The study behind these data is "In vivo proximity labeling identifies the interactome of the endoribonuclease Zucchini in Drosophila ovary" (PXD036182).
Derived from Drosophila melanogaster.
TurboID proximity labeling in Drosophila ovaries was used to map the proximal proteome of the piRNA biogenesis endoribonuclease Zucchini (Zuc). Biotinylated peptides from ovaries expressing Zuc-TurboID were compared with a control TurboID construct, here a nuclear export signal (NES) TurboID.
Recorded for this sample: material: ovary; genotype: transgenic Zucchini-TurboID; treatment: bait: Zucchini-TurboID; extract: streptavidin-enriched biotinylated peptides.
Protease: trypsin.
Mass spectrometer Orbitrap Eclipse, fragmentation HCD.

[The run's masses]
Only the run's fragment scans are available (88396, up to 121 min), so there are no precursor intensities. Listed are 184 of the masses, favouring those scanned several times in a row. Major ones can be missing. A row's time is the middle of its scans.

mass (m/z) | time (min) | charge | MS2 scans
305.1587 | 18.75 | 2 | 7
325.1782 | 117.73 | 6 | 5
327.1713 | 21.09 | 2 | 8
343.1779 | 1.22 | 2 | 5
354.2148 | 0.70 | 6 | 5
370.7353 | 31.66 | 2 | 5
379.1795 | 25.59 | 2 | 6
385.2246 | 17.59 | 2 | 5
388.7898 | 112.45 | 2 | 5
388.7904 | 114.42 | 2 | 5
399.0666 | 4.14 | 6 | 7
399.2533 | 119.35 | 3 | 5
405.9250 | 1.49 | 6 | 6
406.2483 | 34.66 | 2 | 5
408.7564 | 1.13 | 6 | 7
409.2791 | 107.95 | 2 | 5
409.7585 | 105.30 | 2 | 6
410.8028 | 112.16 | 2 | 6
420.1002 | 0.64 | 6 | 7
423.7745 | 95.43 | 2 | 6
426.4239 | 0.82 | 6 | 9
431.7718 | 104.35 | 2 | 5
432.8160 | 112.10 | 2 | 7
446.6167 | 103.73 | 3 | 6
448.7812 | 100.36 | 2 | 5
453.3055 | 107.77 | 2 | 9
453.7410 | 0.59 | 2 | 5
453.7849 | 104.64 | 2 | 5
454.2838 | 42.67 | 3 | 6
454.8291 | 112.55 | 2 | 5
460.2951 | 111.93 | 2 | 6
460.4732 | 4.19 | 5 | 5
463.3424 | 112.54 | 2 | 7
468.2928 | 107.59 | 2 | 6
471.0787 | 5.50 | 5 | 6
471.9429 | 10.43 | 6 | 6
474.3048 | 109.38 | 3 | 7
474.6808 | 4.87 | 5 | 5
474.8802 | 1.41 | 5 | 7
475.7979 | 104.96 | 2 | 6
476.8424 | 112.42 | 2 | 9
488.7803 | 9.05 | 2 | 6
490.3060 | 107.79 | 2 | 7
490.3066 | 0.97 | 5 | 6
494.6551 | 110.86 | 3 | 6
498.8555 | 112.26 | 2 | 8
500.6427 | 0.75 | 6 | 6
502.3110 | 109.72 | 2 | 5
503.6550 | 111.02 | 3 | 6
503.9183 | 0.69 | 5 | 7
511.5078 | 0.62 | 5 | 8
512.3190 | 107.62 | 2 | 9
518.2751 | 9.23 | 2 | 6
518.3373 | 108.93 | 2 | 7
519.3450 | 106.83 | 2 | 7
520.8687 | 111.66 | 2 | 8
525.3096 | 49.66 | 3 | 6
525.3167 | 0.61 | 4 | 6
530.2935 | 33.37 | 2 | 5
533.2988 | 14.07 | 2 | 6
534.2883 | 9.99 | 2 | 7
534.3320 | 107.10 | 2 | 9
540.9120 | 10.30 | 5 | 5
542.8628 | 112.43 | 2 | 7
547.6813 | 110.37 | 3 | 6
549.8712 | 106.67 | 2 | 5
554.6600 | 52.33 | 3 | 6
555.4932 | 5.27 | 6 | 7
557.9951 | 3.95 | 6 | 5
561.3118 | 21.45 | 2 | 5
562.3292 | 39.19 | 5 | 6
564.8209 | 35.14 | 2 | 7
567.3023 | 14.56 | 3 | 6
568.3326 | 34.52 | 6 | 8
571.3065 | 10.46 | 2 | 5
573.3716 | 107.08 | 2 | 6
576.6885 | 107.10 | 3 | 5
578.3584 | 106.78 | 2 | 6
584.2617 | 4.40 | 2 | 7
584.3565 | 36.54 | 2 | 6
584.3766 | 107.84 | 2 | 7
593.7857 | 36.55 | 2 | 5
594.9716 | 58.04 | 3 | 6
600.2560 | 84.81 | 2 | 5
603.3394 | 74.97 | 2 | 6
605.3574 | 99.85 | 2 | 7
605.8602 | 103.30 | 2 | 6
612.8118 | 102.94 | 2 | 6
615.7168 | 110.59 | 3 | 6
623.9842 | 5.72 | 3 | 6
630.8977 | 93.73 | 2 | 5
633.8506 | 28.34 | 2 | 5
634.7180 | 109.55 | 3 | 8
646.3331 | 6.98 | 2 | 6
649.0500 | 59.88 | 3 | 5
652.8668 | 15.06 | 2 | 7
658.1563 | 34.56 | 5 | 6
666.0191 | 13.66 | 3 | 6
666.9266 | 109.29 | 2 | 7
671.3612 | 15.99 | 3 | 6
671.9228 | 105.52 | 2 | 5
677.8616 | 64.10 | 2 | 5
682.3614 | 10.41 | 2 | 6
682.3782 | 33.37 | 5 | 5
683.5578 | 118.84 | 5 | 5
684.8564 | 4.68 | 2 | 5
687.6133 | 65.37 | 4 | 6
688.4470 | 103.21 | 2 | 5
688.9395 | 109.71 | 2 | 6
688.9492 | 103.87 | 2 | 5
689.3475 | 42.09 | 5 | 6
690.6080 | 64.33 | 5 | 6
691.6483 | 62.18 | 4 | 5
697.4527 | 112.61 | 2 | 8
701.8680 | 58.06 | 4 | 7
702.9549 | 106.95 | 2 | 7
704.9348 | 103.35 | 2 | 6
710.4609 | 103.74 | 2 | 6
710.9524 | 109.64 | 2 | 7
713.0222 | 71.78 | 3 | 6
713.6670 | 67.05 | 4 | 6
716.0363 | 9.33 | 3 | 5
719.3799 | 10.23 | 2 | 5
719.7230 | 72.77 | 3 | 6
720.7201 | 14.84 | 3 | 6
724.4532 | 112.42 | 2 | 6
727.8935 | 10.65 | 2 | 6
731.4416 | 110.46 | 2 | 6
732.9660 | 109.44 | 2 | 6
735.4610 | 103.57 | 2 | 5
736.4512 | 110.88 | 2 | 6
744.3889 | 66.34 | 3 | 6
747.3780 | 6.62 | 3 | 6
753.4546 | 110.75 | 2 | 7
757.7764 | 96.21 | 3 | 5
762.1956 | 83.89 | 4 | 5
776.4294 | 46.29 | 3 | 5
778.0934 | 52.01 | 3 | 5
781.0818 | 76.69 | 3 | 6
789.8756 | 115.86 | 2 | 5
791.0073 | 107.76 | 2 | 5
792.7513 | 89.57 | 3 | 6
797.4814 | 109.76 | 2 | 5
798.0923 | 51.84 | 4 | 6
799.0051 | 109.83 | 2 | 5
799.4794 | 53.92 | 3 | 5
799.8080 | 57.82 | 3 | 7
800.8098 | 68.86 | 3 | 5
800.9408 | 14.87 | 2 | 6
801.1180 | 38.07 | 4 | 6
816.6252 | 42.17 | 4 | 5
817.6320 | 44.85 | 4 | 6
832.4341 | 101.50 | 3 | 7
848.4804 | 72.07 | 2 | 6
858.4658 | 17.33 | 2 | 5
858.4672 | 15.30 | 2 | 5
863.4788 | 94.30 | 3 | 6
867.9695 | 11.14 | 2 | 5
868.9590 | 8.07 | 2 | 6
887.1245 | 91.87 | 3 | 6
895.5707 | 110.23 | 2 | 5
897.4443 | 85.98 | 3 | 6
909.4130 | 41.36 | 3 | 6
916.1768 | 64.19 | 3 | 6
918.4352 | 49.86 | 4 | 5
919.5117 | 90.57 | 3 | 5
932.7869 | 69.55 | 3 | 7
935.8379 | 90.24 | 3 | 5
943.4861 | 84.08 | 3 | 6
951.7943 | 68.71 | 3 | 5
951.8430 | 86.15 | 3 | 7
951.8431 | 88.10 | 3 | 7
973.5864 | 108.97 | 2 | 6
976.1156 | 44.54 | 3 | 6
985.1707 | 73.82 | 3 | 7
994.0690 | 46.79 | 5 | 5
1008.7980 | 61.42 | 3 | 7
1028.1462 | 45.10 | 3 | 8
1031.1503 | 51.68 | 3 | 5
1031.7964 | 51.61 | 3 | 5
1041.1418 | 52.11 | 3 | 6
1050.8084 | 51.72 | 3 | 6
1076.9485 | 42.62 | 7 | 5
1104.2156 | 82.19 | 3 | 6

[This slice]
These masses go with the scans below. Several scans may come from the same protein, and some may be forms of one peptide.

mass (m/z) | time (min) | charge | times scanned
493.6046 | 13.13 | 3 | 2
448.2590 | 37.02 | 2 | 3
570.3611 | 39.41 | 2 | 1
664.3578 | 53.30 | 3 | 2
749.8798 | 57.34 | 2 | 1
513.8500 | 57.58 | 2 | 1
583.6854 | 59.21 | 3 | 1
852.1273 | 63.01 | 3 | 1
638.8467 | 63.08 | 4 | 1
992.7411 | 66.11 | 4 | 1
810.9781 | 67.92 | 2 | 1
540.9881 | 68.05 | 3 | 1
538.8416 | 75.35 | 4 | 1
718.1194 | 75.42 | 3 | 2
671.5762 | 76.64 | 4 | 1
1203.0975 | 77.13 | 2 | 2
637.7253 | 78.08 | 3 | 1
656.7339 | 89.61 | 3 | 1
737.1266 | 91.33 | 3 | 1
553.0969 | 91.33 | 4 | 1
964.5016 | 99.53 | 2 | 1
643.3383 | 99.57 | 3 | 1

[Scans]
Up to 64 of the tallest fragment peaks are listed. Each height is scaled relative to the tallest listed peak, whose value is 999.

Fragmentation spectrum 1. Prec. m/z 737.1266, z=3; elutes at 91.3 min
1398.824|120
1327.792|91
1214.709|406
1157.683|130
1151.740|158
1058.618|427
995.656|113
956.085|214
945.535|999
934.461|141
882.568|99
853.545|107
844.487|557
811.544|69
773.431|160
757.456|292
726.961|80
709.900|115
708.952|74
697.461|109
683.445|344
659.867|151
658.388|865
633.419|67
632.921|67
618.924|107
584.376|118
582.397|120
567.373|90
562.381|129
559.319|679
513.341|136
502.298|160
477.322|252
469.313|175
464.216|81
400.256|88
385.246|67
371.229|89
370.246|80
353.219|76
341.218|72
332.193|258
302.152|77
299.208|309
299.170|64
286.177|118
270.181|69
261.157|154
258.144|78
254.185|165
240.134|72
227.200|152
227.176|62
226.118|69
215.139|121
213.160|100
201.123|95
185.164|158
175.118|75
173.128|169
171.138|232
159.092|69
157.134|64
Peak assignments: 261.157 y3 +GGK, 332.193 y4 +A, 502.298 y6 +GL, 559.319 y7 +G, 658.388 y8 +V, 757.456 y9 +V, 844.487 y10 +S, 945.535 y11 +T, 1058.618 y12 +I, 1157.683 y13 +V, 1214.709 y14 +G, 1327.792 y15 +I, 1398.824 y16 +A, 956.085 y21++, 299.208 b2 +IK(cam), 400.256 b3 +T, 513.341 b4 +L, 584.376 b5 +A, 683.445 b6 +V, 811.544 b7 +K, 882.568 b8 +A, 995.656 b9 +I, 1151.740 b11 +GV, 632.921 b12++ +I, 726.961 b14++ +TS, 567.373 b11-H2O++, 185.164 internal-VI-CO, 213.160 internal-VI, 215.139 internal-TL, 270.181 internal-IGV, 286.177 internal-TLA, 299.170 internal-GGLA, 341.218 internal-AIGV, 370.246 internal-AVKA, 371.229 internal-GVIT, 385.246 internal-TLAV, 633.419 b12++ isotope
Best match: IK(cam)TLAVKAIGVITSVVGGLAGGK - tentative, 45% or (cam)-IKTLAVKAIGVITSVVGGLAGGK - doubtful, 25% or other - doubtful, 30%
The site of the modification is ambiguous.
From: Chloride channel protein (ClC-b, Q7JZ25), if the peptide is right

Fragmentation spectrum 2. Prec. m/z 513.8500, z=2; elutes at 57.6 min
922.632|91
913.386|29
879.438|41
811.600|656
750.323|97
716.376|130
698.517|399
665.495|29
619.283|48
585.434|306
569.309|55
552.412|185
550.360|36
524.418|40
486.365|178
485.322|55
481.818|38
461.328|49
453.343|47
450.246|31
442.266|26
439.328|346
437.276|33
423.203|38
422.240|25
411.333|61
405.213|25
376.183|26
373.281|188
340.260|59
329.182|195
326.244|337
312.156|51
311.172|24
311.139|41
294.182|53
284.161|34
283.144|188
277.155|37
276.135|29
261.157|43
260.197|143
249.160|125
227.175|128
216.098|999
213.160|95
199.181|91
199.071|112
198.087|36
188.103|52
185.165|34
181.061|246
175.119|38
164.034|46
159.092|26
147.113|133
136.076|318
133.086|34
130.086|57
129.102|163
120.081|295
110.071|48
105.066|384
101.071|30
Peak assignments: 147.113 y1 +K, 260.197 y2 +L, 373.281 y3 +L, 486.365 y4 +I, 585.434 y5 +V, 698.517 y6 +I, 811.600 y7 +L, 216.098 b2 +SQ, 329.182 b3 +L, 442.266 b4 +I, 129.102 y1-H2O, 130.086 y1-NH3, 922.632 y8-NH3, 198.087 b2-H2O, 199.071 b2-NH3, 311.172 b3-H2O, 312.156 b3-NH3, 188.103 a2, 185.165 internal-IV-CO, 199.181 internal-LI-CO, 213.160 internal-IV, 227.175 internal-LI, 326.244 internal-LIV, 340.260 internal-ILL, 439.328 internal-LIVI, 101.071 imm Q
Best match: SQLIVILLK - confident, 99%
From: Chloride channel protein (ClC-b, Q7JZ25)

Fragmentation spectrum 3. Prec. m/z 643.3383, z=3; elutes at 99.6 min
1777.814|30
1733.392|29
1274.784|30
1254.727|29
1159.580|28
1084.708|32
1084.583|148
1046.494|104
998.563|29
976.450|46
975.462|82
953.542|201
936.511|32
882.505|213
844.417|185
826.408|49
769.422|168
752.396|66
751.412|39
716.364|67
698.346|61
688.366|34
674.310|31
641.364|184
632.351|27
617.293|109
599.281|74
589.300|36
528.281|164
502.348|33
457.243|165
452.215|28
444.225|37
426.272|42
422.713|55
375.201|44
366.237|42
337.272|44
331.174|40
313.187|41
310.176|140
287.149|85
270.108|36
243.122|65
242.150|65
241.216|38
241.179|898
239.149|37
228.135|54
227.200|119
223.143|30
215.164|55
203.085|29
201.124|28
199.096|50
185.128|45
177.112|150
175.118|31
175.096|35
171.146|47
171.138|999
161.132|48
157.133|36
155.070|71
Peak assignments: 310.176 y2 +YK, 457.243 y3 +F, 528.281 y4 +A, 641.364 y5 +L, 769.422 y6 +Q, 882.505 y7 +L, 953.542 y8 +A, 1084.583 y9 +M, 617.293 b6, 716.364 b7 +V, 844.417 b8 +Q, 975.462 b9 +M, 1046.494 b10 +A, 1159.580 b11 +L, 752.396 y6-NH3, 936.511 y8-NH3, 452.215 b5-H2O, 599.281 b6-H2O, 698.346 b7-H2O, 826.408 b8-H2O, 589.300 a6, 688.366 a7, 270.108 internal-GPD, 313.187 internal-ALQ, 375.201 internal-FVQ, 426.272 internal-ALQL, 444.225 internal-QMAL, 674.310 internal-PDSFVQ
Best match: LGPDSFVQMALQLAFYK - confident, 99%
From: Carnitine O-Acetyl-Transferase, isoform A (CRAT, Q9VI16)

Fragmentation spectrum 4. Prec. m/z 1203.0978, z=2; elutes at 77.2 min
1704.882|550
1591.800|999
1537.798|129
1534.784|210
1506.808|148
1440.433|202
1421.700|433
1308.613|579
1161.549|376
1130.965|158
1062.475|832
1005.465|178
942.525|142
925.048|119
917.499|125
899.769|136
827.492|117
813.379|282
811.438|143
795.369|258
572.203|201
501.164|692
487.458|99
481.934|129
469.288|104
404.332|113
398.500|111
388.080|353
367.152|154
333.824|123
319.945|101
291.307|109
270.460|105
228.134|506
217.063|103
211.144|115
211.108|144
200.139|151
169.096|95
Peak assignments: -
Best match: none found

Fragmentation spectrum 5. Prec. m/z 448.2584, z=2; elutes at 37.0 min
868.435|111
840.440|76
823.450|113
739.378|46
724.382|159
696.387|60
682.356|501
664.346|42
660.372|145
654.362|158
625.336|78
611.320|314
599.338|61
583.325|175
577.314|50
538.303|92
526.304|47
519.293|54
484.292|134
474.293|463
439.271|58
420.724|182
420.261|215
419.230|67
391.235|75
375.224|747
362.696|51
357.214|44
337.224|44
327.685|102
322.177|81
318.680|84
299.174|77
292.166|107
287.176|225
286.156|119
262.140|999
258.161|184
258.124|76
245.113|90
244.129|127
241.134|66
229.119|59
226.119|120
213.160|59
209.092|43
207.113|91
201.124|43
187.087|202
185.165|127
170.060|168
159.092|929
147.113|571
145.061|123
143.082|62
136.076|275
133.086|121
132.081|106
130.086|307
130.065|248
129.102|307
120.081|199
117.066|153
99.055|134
Peak assignments: -
Best match: no reliable match

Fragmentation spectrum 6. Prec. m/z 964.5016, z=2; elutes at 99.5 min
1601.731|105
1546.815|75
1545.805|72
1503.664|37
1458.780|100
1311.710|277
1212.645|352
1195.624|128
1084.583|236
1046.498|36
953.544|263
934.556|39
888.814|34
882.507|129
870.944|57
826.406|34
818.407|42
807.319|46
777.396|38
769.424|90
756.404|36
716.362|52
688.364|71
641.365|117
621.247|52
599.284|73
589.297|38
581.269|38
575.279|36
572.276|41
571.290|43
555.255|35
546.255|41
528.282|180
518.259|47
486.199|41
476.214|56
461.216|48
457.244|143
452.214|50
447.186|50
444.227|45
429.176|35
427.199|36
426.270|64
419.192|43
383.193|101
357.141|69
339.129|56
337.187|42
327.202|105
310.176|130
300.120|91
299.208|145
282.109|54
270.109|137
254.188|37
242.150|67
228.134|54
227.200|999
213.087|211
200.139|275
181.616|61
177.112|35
The same neutral mass as scan 3, at another charge and at about the same time. The peaks in common include scan 3's y2, y3, y4, y5, y6, y7, y8 and y9.
Peak assignments: 310.176 y2 +YK, 457.244 y3 +F, 528.282 y4 +A, 641.365 y5 +L, 769.424 y6 +Q, 882.507 y7 +L, 953.544 y8 +A, 1084.583 y9 +M, 1212.645 y10 +Q, 1311.710 y11 +V, 1458.780 y12 +F, 1545.805 y13 +S, 383.193 b4, 716.362 b7 +SFV, 1046.498 b10 +QMA, 1195.624 y10-NH3, 870.944 y15-NH3++, 452.214 b5-H2O, 599.284 b6-H2O, 826.406 b8-H2O, 688.364 a7, 200.139 internal-VQ-CO, 213.087 internal-PD, 228.134 internal-VQ, 242.150 internal-LQ, 270.109 internal-GPD, 282.109 internal-PDS-H2O, 300.120 internal-PDS, 357.141 internal-GPDS, 426.270 internal-ALQL, 444.227 internal-QMAL, 447.186 internal-PDSF, 546.255 internal-PDSFV, 1546.815 y13 isotope
Best match: LGPDSFVQMALQLAFYK - confident, 99%
From: Carnitine O-Acetyl-Transferase, isoform A (CRAT, Q9VI16)

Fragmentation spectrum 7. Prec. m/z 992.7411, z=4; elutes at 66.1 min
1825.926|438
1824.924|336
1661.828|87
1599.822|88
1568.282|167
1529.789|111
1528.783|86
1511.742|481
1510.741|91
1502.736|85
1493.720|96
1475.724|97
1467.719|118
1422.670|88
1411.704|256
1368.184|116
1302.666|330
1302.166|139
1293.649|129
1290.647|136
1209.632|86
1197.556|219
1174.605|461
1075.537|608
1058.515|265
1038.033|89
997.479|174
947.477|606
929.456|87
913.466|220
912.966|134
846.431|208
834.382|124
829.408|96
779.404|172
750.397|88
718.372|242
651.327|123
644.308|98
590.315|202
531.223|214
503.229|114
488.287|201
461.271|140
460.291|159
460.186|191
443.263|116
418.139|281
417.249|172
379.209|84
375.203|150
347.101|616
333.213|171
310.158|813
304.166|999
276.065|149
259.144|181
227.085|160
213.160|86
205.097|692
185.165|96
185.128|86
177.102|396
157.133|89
Peak assignments: 333.213 y3 +SVK, 461.271 y4 +Q, 590.315 y5 +E, 718.372 y6 +Q, 846.431 y7 +Q, 1075.537 y9 +QT, 1174.605 y10 +V, 1528.783 y11 +K(bio), 1599.822 y12 +A, 1824.924 y14 +PQ, 912.966 y14++, 1038.033 y16++ +HL, 1302.166 y21++, 1475.724 y24++ +ESM, 205.097 b2 +GF, 304.166 b3 +V, 417.249 b4 +L, 488.287 b5 +A, 834.382 b8 +C(cam)DA, 443.263 y4-H2O, 829.408 y7-NH3, 1058.515 y9-NH3, 1511.742 y11-NH3, 1293.649 y21-NH3++, 929.456 b9-H2O, 177.102 a2, 460.291 a5, 157.133 internal-LA-CO, 185.128 internal-LA, 185.165 internal-VL-CO, 213.160 internal-VL, 276.065 internal-C(cam)D, 347.101 internal-AC(cam)D, 379.209 internal-LQH, 418.139 internal-AC(cam)DA, 460.186 internal-LAC(cam)D, 651.327 internal-PQAK(bio), 750.397 internal-PQAK(bio)V, 913.466 y14++ isotope, 1302.666 y21++ isotope, 1529.789 y11 isotope, 1825.926 y14 isotope
Best match: GFVLAC(cam)DAIAESMGETLQHLPQAK(bio)VQTQQEQSVK - fairly confident, 90%
From: Peroxisomal biogenesis factor 3 (Pex3, Q9VUL8)

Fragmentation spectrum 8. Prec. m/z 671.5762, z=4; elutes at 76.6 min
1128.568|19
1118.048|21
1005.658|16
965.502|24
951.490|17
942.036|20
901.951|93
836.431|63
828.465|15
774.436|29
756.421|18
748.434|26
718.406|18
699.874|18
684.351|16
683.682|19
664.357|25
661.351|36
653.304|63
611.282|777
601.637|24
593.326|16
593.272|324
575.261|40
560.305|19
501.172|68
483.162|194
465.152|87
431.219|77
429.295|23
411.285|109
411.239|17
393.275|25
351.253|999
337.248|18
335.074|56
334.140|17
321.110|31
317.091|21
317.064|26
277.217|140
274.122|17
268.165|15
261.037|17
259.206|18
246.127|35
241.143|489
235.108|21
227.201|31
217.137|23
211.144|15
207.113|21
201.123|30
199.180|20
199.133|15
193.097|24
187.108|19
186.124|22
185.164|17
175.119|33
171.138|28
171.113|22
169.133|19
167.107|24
Peak assignments: 175.119 y1 +R, 664.357 y12++, 699.874 y13++ +A, 756.421 y14++ +I, 836.431 y15++ +C(cam), 901.951 y16++ +M, 601.637 y16+++, 951.490 y17++ +V, 683.682 y18+++ +F, 1118.048 y20++ +GE, 317.091 b3-H2O
Best match: SSC(cam)LGEFVMC(cam)IAHTGTRLLASTDR isolated at M+1 - fairly confident, 90%
From: Chromosome transmission fidelity 4 (Ctf4, Q494K2)

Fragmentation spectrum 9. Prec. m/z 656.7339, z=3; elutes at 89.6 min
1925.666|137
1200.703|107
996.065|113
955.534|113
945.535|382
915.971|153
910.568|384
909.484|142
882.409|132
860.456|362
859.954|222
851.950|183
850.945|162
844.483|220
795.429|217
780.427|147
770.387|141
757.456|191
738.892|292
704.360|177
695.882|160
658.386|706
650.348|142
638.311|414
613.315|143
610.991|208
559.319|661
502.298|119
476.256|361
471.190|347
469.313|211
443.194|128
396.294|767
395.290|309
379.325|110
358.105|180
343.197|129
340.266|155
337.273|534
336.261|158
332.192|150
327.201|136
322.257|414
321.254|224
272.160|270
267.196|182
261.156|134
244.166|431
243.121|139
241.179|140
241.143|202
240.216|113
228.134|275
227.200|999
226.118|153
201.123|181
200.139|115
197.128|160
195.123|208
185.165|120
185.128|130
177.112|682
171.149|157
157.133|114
Peak assignments: 261.156 y3 +GGK, 332.192 y4 +A, 502.298 y6 +GL, 559.319 y7 +G, 658.386 y8 +V, 757.456 y9 +V, 844.483 y10 +S, 945.535 y11 +T, 272.160 b2 +(cam)-TL, 343.197 b3 +A, 910.568 b9, 244.166 a2, 228.134 internal-GGL, 327.201 internal-VGGL
Best match: (cam)-TLAVKAIGVITSVVGGLAGGK - tentative, 55% or other - tentative, 45%
From: Chloride channel protein (ClC-b, Q7JZ25), if the peptide is right

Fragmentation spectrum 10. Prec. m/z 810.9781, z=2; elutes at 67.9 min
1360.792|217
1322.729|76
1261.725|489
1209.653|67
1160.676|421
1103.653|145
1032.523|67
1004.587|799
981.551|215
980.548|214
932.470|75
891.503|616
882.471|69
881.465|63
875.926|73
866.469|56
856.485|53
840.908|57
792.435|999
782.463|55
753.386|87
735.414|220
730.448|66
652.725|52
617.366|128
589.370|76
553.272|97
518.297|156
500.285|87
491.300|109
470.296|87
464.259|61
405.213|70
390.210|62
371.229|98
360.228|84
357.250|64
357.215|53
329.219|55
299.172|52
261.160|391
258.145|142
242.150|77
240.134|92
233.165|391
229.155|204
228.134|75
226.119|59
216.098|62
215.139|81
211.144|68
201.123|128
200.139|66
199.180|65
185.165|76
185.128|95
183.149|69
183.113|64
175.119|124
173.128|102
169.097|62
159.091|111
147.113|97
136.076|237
Peak assignments: 175.119 y1 +R, 464.259 y4 +FAA, 735.414 y7 +GTI, 792.435 y8 +G, 891.503 y9 +V, 1004.587 y10 +L, 1103.653 y11 +V, 1160.676 y12 +G, 1261.725 y13 +T, 1360.792 y14 +V, 261.160 b2 +FI, 360.228 b3 +V, 518.297 b5 +TG, 617.366 b6 +V, 730.448 b7 +L, 500.285 b5-H2O, 233.165 a2, 589.370 a6, 173.128 internal-VT-CO, 183.113 internal-VT-H2O, 201.123 internal-VT, 215.139 internal-TI, 216.098 internal-GGT, 240.134 internal-VTG-H2O, 258.145 internal-VTG, 357.215 internal-VTGV, 371.229 internal-IVTG
Best match: FIVTGVLVGGTIFAAR - confident, 99%
From: Peroxisomal biogenesis factor 3 (Pex3, Q9VUL8)

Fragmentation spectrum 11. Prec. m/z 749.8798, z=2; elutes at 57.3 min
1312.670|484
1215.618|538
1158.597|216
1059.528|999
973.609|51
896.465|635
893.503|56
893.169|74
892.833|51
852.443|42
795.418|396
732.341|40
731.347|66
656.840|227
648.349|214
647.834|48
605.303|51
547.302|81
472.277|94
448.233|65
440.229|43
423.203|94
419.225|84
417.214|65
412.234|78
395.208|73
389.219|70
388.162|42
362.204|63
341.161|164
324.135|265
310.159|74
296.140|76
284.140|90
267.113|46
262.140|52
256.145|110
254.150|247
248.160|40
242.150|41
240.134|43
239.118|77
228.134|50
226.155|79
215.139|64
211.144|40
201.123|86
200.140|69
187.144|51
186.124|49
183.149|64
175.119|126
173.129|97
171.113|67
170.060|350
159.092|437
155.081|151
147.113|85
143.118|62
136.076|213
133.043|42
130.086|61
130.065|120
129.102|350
Peak assignments: 175.119 y1 +R, 448.233 y3 +C(cam)L, 547.302 y4 +V, 648.349 y5 +T, 795.418 y6 +F, 896.465 y7 +T, 1059.528 y8 +Y, 1158.597 y9 +V, 1215.618 y10 +G, 1312.670 y11 +P, 656.840 y11++, 284.140 b2 +WP, 341.161 b3 +G, 440.229 b4 +V, 647.834 y11-H2O++, 256.145 a2, 412.234 a4, 155.081 internal-PG, 173.129 internal-TV-CO, 201.123 internal-TV, 254.150 internal-PGV, 417.214 internal-PGVY, 133.043 imm C(cam), 136.076 imm Y, 159.092 imm W
Best match: WPGVYTFTVC(cam)LR - confident, 99%
From: RE14391p (Sec63, Q9VS57)

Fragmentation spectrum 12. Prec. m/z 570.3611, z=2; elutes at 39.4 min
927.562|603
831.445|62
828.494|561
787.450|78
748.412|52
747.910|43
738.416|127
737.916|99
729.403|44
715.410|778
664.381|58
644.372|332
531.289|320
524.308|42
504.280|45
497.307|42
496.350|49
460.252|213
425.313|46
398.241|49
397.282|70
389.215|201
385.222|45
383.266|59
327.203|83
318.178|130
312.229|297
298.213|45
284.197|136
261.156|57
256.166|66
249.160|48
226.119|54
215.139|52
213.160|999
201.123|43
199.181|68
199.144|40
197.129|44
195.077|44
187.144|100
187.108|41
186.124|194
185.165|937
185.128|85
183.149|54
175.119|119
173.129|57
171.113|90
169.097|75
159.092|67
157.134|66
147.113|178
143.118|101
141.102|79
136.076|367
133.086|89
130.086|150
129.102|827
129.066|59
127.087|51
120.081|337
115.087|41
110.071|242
Peak assignments: 147.113 y1 +K, 261.156 y2 +N, 318.178 y3 +G, 389.215 y4 +A, 460.252 y5 +A, 531.289 y6 +A, 644.372 y7 +L, 715.410 y8 +A, 828.494 y9 +I, 927.562 y10 +V, 213.160 b2 +LV, 312.229 b3 +V, 425.313 b4 +I, 496.350 b5 +A, 129.102 y1-H2O, 130.086 y1-NH3, 185.165 a2, 129.066 internal-AG, 157.134 internal-IA-CO, 185.128 internal-IA, 199.144 internal-VV, 256.166 internal-ALA, 284.197 internal-VIA, 298.213 internal-IAL, 327.203 internal-ALAA, 383.266 internal-VVIA, 397.282 internal-VIAL
Best match: LVVIALAAAGNK - confident, 99%
From: Chromosome transmission fidelity 4 (Ctf4, Q494K2)

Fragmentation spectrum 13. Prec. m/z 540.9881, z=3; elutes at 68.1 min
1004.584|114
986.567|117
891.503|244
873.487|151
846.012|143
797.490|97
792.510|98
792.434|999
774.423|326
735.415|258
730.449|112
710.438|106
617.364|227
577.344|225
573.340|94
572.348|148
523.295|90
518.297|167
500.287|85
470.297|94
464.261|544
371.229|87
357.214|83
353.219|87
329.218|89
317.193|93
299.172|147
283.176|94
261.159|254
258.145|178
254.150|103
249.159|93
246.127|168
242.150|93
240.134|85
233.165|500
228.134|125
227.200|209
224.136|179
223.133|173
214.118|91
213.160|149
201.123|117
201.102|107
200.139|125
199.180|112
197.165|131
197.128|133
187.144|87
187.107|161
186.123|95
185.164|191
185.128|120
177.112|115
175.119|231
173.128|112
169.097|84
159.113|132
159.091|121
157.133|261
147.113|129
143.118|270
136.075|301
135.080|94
The same neutral mass as scan 10, in a different charge state and at about the same time. Shared peaks include that scan's b6, b7, y1, y4, y7, y8, y9 and y10.
Peak assignments: 175.119 y1 +R, 317.193 y3 +AA, 464.261 y4 +F, 577.344 y5 +I, 735.415 y7 +GT, 792.434 y8 +G, 891.503 y9 +V, 1004.584 y10 +L, 261.159 b2 +FI, 518.297 b5 +VTG, 617.364 b6 +V, 730.449 b7 +L, 774.423 y8-H2O, 873.487 y9-H2O, 500.287 b5-H2O, 233.165 a2, 173.128 internal-VT-CO, 185.164 internal-IV-CO, 201.123 internal-VT, 213.160 internal-IV, 214.118 internal-VGG, 240.134 internal-VTG-H2O, 258.145 internal-VTG, 357.214 internal-VTGV, 371.229 internal-IVTG
Best match: FIVTGVLVGGTIFAAR - confident, 99%
From: Peroxisomal biogenesis factor 3 (Pex3, Q9VUL8)

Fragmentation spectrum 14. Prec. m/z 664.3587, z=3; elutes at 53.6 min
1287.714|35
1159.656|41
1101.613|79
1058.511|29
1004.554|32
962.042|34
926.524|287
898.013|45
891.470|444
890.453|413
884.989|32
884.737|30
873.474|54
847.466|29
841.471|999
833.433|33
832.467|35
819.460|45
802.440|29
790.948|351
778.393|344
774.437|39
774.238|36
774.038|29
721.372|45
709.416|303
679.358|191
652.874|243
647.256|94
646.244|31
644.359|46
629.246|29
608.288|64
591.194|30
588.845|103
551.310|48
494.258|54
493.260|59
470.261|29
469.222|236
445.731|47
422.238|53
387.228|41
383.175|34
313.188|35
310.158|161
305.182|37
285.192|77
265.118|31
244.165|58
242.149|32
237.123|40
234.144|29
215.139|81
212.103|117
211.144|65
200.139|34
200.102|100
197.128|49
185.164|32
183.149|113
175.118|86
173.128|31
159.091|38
Peak assignments: -
Best match: unassigned

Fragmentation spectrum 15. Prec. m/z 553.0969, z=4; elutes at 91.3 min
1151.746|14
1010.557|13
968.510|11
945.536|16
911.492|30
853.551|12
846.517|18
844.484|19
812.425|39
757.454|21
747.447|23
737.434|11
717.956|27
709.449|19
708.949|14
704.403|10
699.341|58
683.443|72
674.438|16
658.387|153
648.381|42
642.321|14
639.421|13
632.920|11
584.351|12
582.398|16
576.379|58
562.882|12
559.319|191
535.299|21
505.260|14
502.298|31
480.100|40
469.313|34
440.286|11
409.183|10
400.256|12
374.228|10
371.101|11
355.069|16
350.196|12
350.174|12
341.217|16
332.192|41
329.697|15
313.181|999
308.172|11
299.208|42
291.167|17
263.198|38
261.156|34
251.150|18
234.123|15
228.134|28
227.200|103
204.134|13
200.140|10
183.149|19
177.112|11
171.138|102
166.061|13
Peak assignments: 204.134 y2 +GK, 261.156 y3 +G, 332.192 y4 +A, 502.298 y6 +GL, 559.319 y7 +G, 658.387 y8 +V, 329.697 y8++, 757.454 y9 +V, 844.484 y10 +S, 945.536 y11 +T, 299.208 b2 +(cam)-IK, 400.256 b3 +T, 683.443 b6 +LAV, 1151.746 b11, 576.379 b11++, 632.920 b12++ +I, 674.438 b13-H2O++, 717.956 b14-H2O++, 228.134 internal-GGL, 341.217 internal-AIGV
Best match: (cam)-IKTLAVKAIGVITSVVGGLAGGK - tentative, 55% or IK(cam)TLAVKAIGVITSVVGGLAGGK - doubtful, 20% or other - doubtful, 25%
The site of the modification is ambiguous.
From: Chloride channel protein (ClC-b, Q7JZ25), if the peptide is right

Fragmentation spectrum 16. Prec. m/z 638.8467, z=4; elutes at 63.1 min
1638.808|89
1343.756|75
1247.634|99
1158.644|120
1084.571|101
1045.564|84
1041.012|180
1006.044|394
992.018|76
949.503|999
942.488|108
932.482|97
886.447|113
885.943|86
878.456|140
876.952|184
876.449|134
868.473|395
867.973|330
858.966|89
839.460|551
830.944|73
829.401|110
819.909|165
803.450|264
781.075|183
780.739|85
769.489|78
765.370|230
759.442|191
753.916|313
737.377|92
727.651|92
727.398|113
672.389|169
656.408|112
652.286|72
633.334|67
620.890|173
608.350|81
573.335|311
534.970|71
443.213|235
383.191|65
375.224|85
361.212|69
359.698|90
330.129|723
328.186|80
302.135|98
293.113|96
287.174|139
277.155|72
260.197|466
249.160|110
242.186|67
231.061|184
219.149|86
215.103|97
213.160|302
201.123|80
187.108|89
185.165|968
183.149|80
Peak assignments: 260.197 y2 +IK, 375.224 y3 +D, 932.482 y8, 1045.564 y9 +I, 1158.644 y10 +L, 1343.756 y12 +GK, 672.389 y12++, 753.916 y13++ +Y, 803.450 y14++ +V, 867.973 y15++ +E, 949.503 y16++ +Y, 633.334 y16+++, 1006.044 y17++ +I, 780.739 y20+++ +DDV, 213.160 b2 +LV, 328.186 b3 +D, 443.213 b4 +D, 242.186 y2-H2O, 858.966 y15-H2O++, 185.165 a2, 187.108 internal-VD-CO, 215.103 internal-VD, 231.061 internal-DD, 249.160 internal-IY-CO, 277.155 internal-IY, 293.113 internal-YE, 330.129 internal-VDD, 781.075 y20+++ isotope, 868.473 y15++ isotope
Best match: LVDDVIYEVYGKLITRQGDDIK - confident, 99%
From: Translationally-controlled tumor protein homolog (Tctp, Q9VGS2)
Probably mixed in: STRFC(cam)LIC(cam)NYVSRIIVPITSR (4+), giving 573.335 y5, 652.286 b5, 765.370 b6, 878.456 b7

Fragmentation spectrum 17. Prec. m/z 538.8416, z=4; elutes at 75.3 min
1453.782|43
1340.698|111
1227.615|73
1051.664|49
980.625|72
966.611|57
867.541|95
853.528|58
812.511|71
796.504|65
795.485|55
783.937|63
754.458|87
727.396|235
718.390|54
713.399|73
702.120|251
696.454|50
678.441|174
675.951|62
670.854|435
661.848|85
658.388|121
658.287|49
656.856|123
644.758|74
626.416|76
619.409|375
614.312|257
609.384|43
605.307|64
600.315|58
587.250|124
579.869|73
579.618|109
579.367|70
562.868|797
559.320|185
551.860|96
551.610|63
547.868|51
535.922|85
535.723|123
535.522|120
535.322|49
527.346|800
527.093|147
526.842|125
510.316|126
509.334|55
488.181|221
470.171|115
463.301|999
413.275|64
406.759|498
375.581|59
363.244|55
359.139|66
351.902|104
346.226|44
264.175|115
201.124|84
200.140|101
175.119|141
Peak assignments: 559.320 y7, 658.388 y8 +V, 527.346 b5, 264.175 b5++, 626.416 b6 +V, 413.275 b8++ +KA, 547.868 b11++ +IGV, 509.334 b5-H2O, 510.316 b5-NH3, 609.384 b6-NH3, 966.611 b21-NH3++
Best match: IKTLAVKAIGVITSVVGGLAGGK - fairly confident, 90%
From: Chloride channel protein (ClC-b, Q7JZ25)

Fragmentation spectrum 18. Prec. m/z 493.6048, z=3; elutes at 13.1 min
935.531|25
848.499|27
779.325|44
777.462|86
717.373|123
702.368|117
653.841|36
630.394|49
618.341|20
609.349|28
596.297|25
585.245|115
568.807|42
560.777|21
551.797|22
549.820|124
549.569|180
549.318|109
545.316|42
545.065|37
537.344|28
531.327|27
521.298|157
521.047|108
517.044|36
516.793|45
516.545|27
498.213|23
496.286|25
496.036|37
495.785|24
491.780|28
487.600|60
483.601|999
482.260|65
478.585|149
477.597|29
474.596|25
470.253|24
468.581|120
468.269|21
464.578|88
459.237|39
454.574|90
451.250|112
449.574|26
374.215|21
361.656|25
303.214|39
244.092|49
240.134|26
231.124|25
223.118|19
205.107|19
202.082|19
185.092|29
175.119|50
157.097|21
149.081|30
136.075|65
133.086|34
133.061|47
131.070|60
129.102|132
Peak assignments: -
Best match: no peptide assigned

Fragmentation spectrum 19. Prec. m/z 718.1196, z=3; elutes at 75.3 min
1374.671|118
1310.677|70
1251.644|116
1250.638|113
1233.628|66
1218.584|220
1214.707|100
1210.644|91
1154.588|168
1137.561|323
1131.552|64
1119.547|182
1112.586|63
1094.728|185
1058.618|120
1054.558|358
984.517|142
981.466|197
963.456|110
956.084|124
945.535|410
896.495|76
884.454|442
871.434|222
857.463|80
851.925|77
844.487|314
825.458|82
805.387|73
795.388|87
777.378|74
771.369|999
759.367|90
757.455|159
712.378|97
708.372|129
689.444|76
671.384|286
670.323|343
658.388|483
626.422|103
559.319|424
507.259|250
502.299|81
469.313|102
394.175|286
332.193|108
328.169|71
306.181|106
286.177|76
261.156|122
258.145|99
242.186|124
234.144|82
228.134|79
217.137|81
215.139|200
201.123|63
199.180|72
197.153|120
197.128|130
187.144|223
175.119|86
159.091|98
Same neutral mass as scan 17, at another charge and at about the same time. The peaks in common include that scan's b6, y7 and y8.
Peak assignments: 261.156 y3 +GGK, 332.193 y4 +A, 502.299 y6 +GL, 559.319 y7 +G, 658.388 y8 +V, 757.455 y9 +V, 844.487 y10 +S, 945.535 y11 +T, 1058.618 y12 +I, 1214.707 y14 +GV, 956.084 y21++, 242.186 b2 +IK, 626.422 b6, 1094.728 b11, 689.444 b14-H2O++, 228.134 internal-GGL, 286.177 internal-TLA
Best match: IKTLAVKAIGVITSVVGGLAGGK - confident, 99%
From: Chloride channel protein (ClC-b, Q7JZ25)

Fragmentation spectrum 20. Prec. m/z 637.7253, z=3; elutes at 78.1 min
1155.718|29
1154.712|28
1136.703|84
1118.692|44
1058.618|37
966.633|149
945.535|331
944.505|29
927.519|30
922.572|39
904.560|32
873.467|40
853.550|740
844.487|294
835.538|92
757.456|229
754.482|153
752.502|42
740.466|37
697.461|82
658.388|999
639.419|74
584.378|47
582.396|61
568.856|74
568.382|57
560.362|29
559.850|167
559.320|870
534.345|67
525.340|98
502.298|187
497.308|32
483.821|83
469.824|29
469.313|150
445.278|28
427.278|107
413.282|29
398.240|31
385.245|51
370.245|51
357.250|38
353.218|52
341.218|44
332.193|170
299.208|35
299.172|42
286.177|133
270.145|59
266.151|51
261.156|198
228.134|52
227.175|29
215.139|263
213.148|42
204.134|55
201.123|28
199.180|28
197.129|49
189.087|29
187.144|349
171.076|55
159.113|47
Against scan 19, the neutral mass is about 241.18 Da lighter. The peaks in common include scan 19's y4, y6, y7, y8, y9, y10, y11 and y12. Moved by the same mass: that scan's b6 to 385.245 (b4 here), b11 to 853.550 (b9 here).
Peak assignments: 204.134 y2 +GK, 261.156 y3 +G, 332.193 y4 +A, 445.278 y5 +L, 502.298 y6 +G, 559.320 y7 +G, 658.388 y8 +V, 757.456 y9 +V, 844.487 y10 +S, 945.535 y11 +T, 1058.618 y12 +I, 215.139 b2 +TL, 286.177 b3 +A, 385.245 b4 +V, 584.378 b6 +KA, 697.461 b7 +I, 754.482 b8 +G, 853.550 b9 +V, 427.278 b9++, 966.633 b10 +I, 483.821 b10++, 534.345 b11++ +T, 1154.712 b12 +S, 927.519 y11-H2O, 197.129 b2-H2O, 835.538 b9-H2O, 525.340 b11-H2O++, 1136.703 b12-H2O, 568.856 b12-H2O++, 187.144 a2, 357.250 a4, 171.076 internal-TS-H2O, 189.087 internal-TS, 228.134 internal-GGL, 299.172 internal-GGLA, 299.208 internal-AVK, 341.218 internal-AIGV, 370.245 internal-AVKA, 1155.718 b12 isotope
Best match: TLAVKAIGVITSVVGGLAGGK - confident, 99%
From: Chloride channel protein (ClC-b, Q7JZ25)

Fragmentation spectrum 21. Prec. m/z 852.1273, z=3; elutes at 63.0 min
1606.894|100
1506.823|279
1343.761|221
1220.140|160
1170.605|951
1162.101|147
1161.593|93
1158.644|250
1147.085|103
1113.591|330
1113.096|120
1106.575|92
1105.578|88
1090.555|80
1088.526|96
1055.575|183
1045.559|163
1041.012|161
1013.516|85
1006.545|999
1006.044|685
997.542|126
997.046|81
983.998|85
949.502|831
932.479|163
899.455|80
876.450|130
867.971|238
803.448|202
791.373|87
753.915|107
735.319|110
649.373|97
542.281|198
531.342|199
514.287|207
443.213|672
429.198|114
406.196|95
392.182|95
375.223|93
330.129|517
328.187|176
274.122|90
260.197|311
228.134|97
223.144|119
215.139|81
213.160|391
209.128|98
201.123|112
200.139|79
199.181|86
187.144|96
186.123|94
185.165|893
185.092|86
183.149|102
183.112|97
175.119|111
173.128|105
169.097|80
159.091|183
Peak assignments: 260.197 y2 +IK, 375.223 y3 +D, 932.479 y8, 1045.559 y9 +I, 1158.644 y10 +L, 1343.761 y12 +GK, 1506.823 y13 +Y, 753.915 y13++, 803.448 y14++ +V, 867.971 y15++ +E, 949.502 y16++ +Y, 1006.044 y17++ +I, 1055.575 y18++ +V, 1113.096 y19++ +D, 1170.605 y20++ +D, 1220.140 y21++ +V, 213.160 b2 +LV, 328.187 b3 +D, 443.213 b4 +D, 542.281 b5 +V, 1147.085 b20++, 997.046 y17-H2O++, 1161.593 y20-H2O++, 1162.101 y20-NH3++, 185.165 a2, 514.287 a5, 186.123 internal-GK, 187.144 internal-IT-CO, 215.139 internal-IT, 330.129 internal-VDD, 392.182 internal-YEV, 406.196 internal-IYE, 429.198 internal-VDDV, 997.542 y17-H2O++ isotope, 1006.545 y17++ isotope, 1113.591 y19++ isotope
Best match: LVDDVIYEVYGKLITRQGDDIK isolated at M+2 - confident, 99%
From: Translationally-controlled tumor protein homolog (Tctp, Q9VGS2)

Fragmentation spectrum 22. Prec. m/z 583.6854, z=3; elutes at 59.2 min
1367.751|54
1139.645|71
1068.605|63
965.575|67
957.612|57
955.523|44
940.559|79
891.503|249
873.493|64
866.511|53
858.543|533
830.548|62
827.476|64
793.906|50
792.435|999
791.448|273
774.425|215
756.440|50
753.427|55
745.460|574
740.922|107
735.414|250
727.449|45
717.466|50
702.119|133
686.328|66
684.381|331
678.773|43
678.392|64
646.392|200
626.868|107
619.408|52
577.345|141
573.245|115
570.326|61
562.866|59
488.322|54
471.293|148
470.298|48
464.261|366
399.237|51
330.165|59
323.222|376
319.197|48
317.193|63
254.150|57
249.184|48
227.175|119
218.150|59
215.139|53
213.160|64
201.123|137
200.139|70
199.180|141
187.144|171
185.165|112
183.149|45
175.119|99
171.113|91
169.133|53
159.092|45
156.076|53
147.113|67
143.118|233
Relative to scan 13, the neutral mass is about 128.09 Da heavier. Recurring here: that scan's y1, y3, y4, y5, y7, y8 and y9. Moved by the same mass: scan 13's b5 to 646.392 (b6 here), b6 to 745.460 (b7 here), b7 to 858.543 (b8 here).
Peak assignments: 175.119 y1 +R, 317.193 y3 +AA, 464.261 y4 +F, 577.345 y5 +I, 678.392 y6 +T, 735.414 y7 +G, 792.435 y8 +G, 891.503 y9 +V, 488.322 b4, 646.392 b6 +TG, 745.460 b7 +V, 858.543 b8 +L, 957.612 b9 +V, 774.425 y8-H2O, 873.493 y9-H2O, 471.293 b4-NH3, 727.449 b7-H2O, 717.466 a7, 830.548 a8, 185.165 internal-IV-CO, 187.144 internal-TI-CO, 201.123 internal-VT, 213.160 internal-IV, 215.139 internal-TI
Best match: KFIVTGVLVGGTIFAAR - confident, 99%
From: Peroxisomal biogenesis factor 3 (Pex3, Q9VUL8)

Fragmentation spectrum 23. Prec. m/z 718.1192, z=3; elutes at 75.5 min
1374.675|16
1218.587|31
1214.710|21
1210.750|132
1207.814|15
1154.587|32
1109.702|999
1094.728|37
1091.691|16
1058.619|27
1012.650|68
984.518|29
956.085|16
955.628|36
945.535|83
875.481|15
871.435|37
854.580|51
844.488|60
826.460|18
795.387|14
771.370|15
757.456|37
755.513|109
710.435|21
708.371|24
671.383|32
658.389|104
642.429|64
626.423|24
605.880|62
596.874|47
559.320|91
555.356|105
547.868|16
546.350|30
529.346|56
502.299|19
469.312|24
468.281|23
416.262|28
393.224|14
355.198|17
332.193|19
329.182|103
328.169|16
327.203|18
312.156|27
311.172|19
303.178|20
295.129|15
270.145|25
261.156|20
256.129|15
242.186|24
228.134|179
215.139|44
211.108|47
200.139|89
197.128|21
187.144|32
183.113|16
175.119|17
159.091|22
The same precursor as scan 19 and at about the same time. Shared peaks include scan 19's y7, y8, y9, y10, y11, y12, y14 and y21++.
Peak assignments: 261.156 y3 +GGK, 332.193 y4 +A, 502.299 y6 +GL, 559.320 y7 +G, 658.389 y8 +V, 757.456 y9 +V, 844.488 y10 +S, 945.535 y11 +T, 1058.619 y12 +I, 1214.710 y14 +GV, 956.085 y21++, 242.186 b2 +IK, 626.423 b6, 1094.728 b11, 547.868 b11++, 1207.814 b12 +I
Best match: IKTLAVKAIGVITSVVGGLAGGK - confident, 99%
From: Chloride channel protein (ClC-b, Q7JZ25)

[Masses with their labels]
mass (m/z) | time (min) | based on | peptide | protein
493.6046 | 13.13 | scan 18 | unlabelled | -
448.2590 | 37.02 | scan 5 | unlabelled | -
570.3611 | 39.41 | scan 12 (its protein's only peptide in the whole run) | LVVIALAAAGNK | Ctf4 (rests on one peptide)
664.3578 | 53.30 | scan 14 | unlabelled | -
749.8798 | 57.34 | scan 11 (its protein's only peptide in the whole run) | WPGVYTFTVC(cam)LR | Sec63 (rests on one peptide)
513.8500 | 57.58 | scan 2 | SQLIVILLK | ClC-b
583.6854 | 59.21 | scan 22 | KFIVTGVLVGGTIFAAR | Pex3
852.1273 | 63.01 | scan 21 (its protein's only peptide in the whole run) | LVDDVIYEVYGKLITRQGDDIK isolated at M+2 | Tctp (rests on one peptide)
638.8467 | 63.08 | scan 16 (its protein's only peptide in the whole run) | LVDDVIYEVYGKLITRQGDDIK | Tctp (rests on one peptide)
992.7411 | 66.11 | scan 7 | GFVLAC(cam)DAIAESMGETLQHLPQAK(bio)VQTQQEQSVK | Pex3
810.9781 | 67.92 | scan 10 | FIVTGVLVGGTIFAAR | Pex3
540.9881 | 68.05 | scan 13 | FIVTGVLVGGTIFAAR | Pex3
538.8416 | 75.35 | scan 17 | IKTLAVKAIGVITSVVGGLAGGK | ClC-b
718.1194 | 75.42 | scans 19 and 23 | IKTLAVKAIGVITSVVGGLAGGK | ClC-b
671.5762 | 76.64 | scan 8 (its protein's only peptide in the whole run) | SSC(cam)LGEFVMC(cam)IAHTGTRLLASTDR isolated at M+1 | Ctf4 (rests on one peptide)
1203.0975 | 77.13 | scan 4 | unlabelled | -
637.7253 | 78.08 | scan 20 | TLAVKAIGVITSVVGGLAGGK | ClC-b
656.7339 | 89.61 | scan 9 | (cam)-TLAVKAIGVITSVVGGLAGGK (uncertain) | ClC-b, if the peptide is right
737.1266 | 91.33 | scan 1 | IK(cam)TLAVKAIGVITSVVGGLAGGK (only a guess) | ClC-b, if the peptide is right
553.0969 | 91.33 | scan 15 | (cam)-IKTLAVKAIGVITSVVGGLAGGK (uncertain) | ClC-b, if the peptide is right
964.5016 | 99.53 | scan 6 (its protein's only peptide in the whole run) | LGPDSFVQMALQLAFYK | CRAT (rests on one peptide)
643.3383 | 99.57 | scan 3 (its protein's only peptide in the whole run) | LGPDSFVQMALQLAFYK | CRAT (rests on one peptide)

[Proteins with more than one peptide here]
- Scans 2, 17, 19, 20 and 23: 3 peptides of Chloride channel protein (ClC-b, Q7JZ25). These scans cover residues 250-272 and 707-715 of its 813 residues. Scans 1, 9 and 15 may belong here too.
- Scans 7, 10, 13 and 22: 3 peptides of Peroxisomal biogenesis factor 3 (Pex3, Q9VUL8). These scans cover residues 15-31 and 267-300 of its 385 residues.
- Scans 8 and 12: 2 peptides of Chromosome transmission fidelity 4 (Ctf4, Q494K2). These scans cover residues 50-73 and 469-480 of its 895 residues.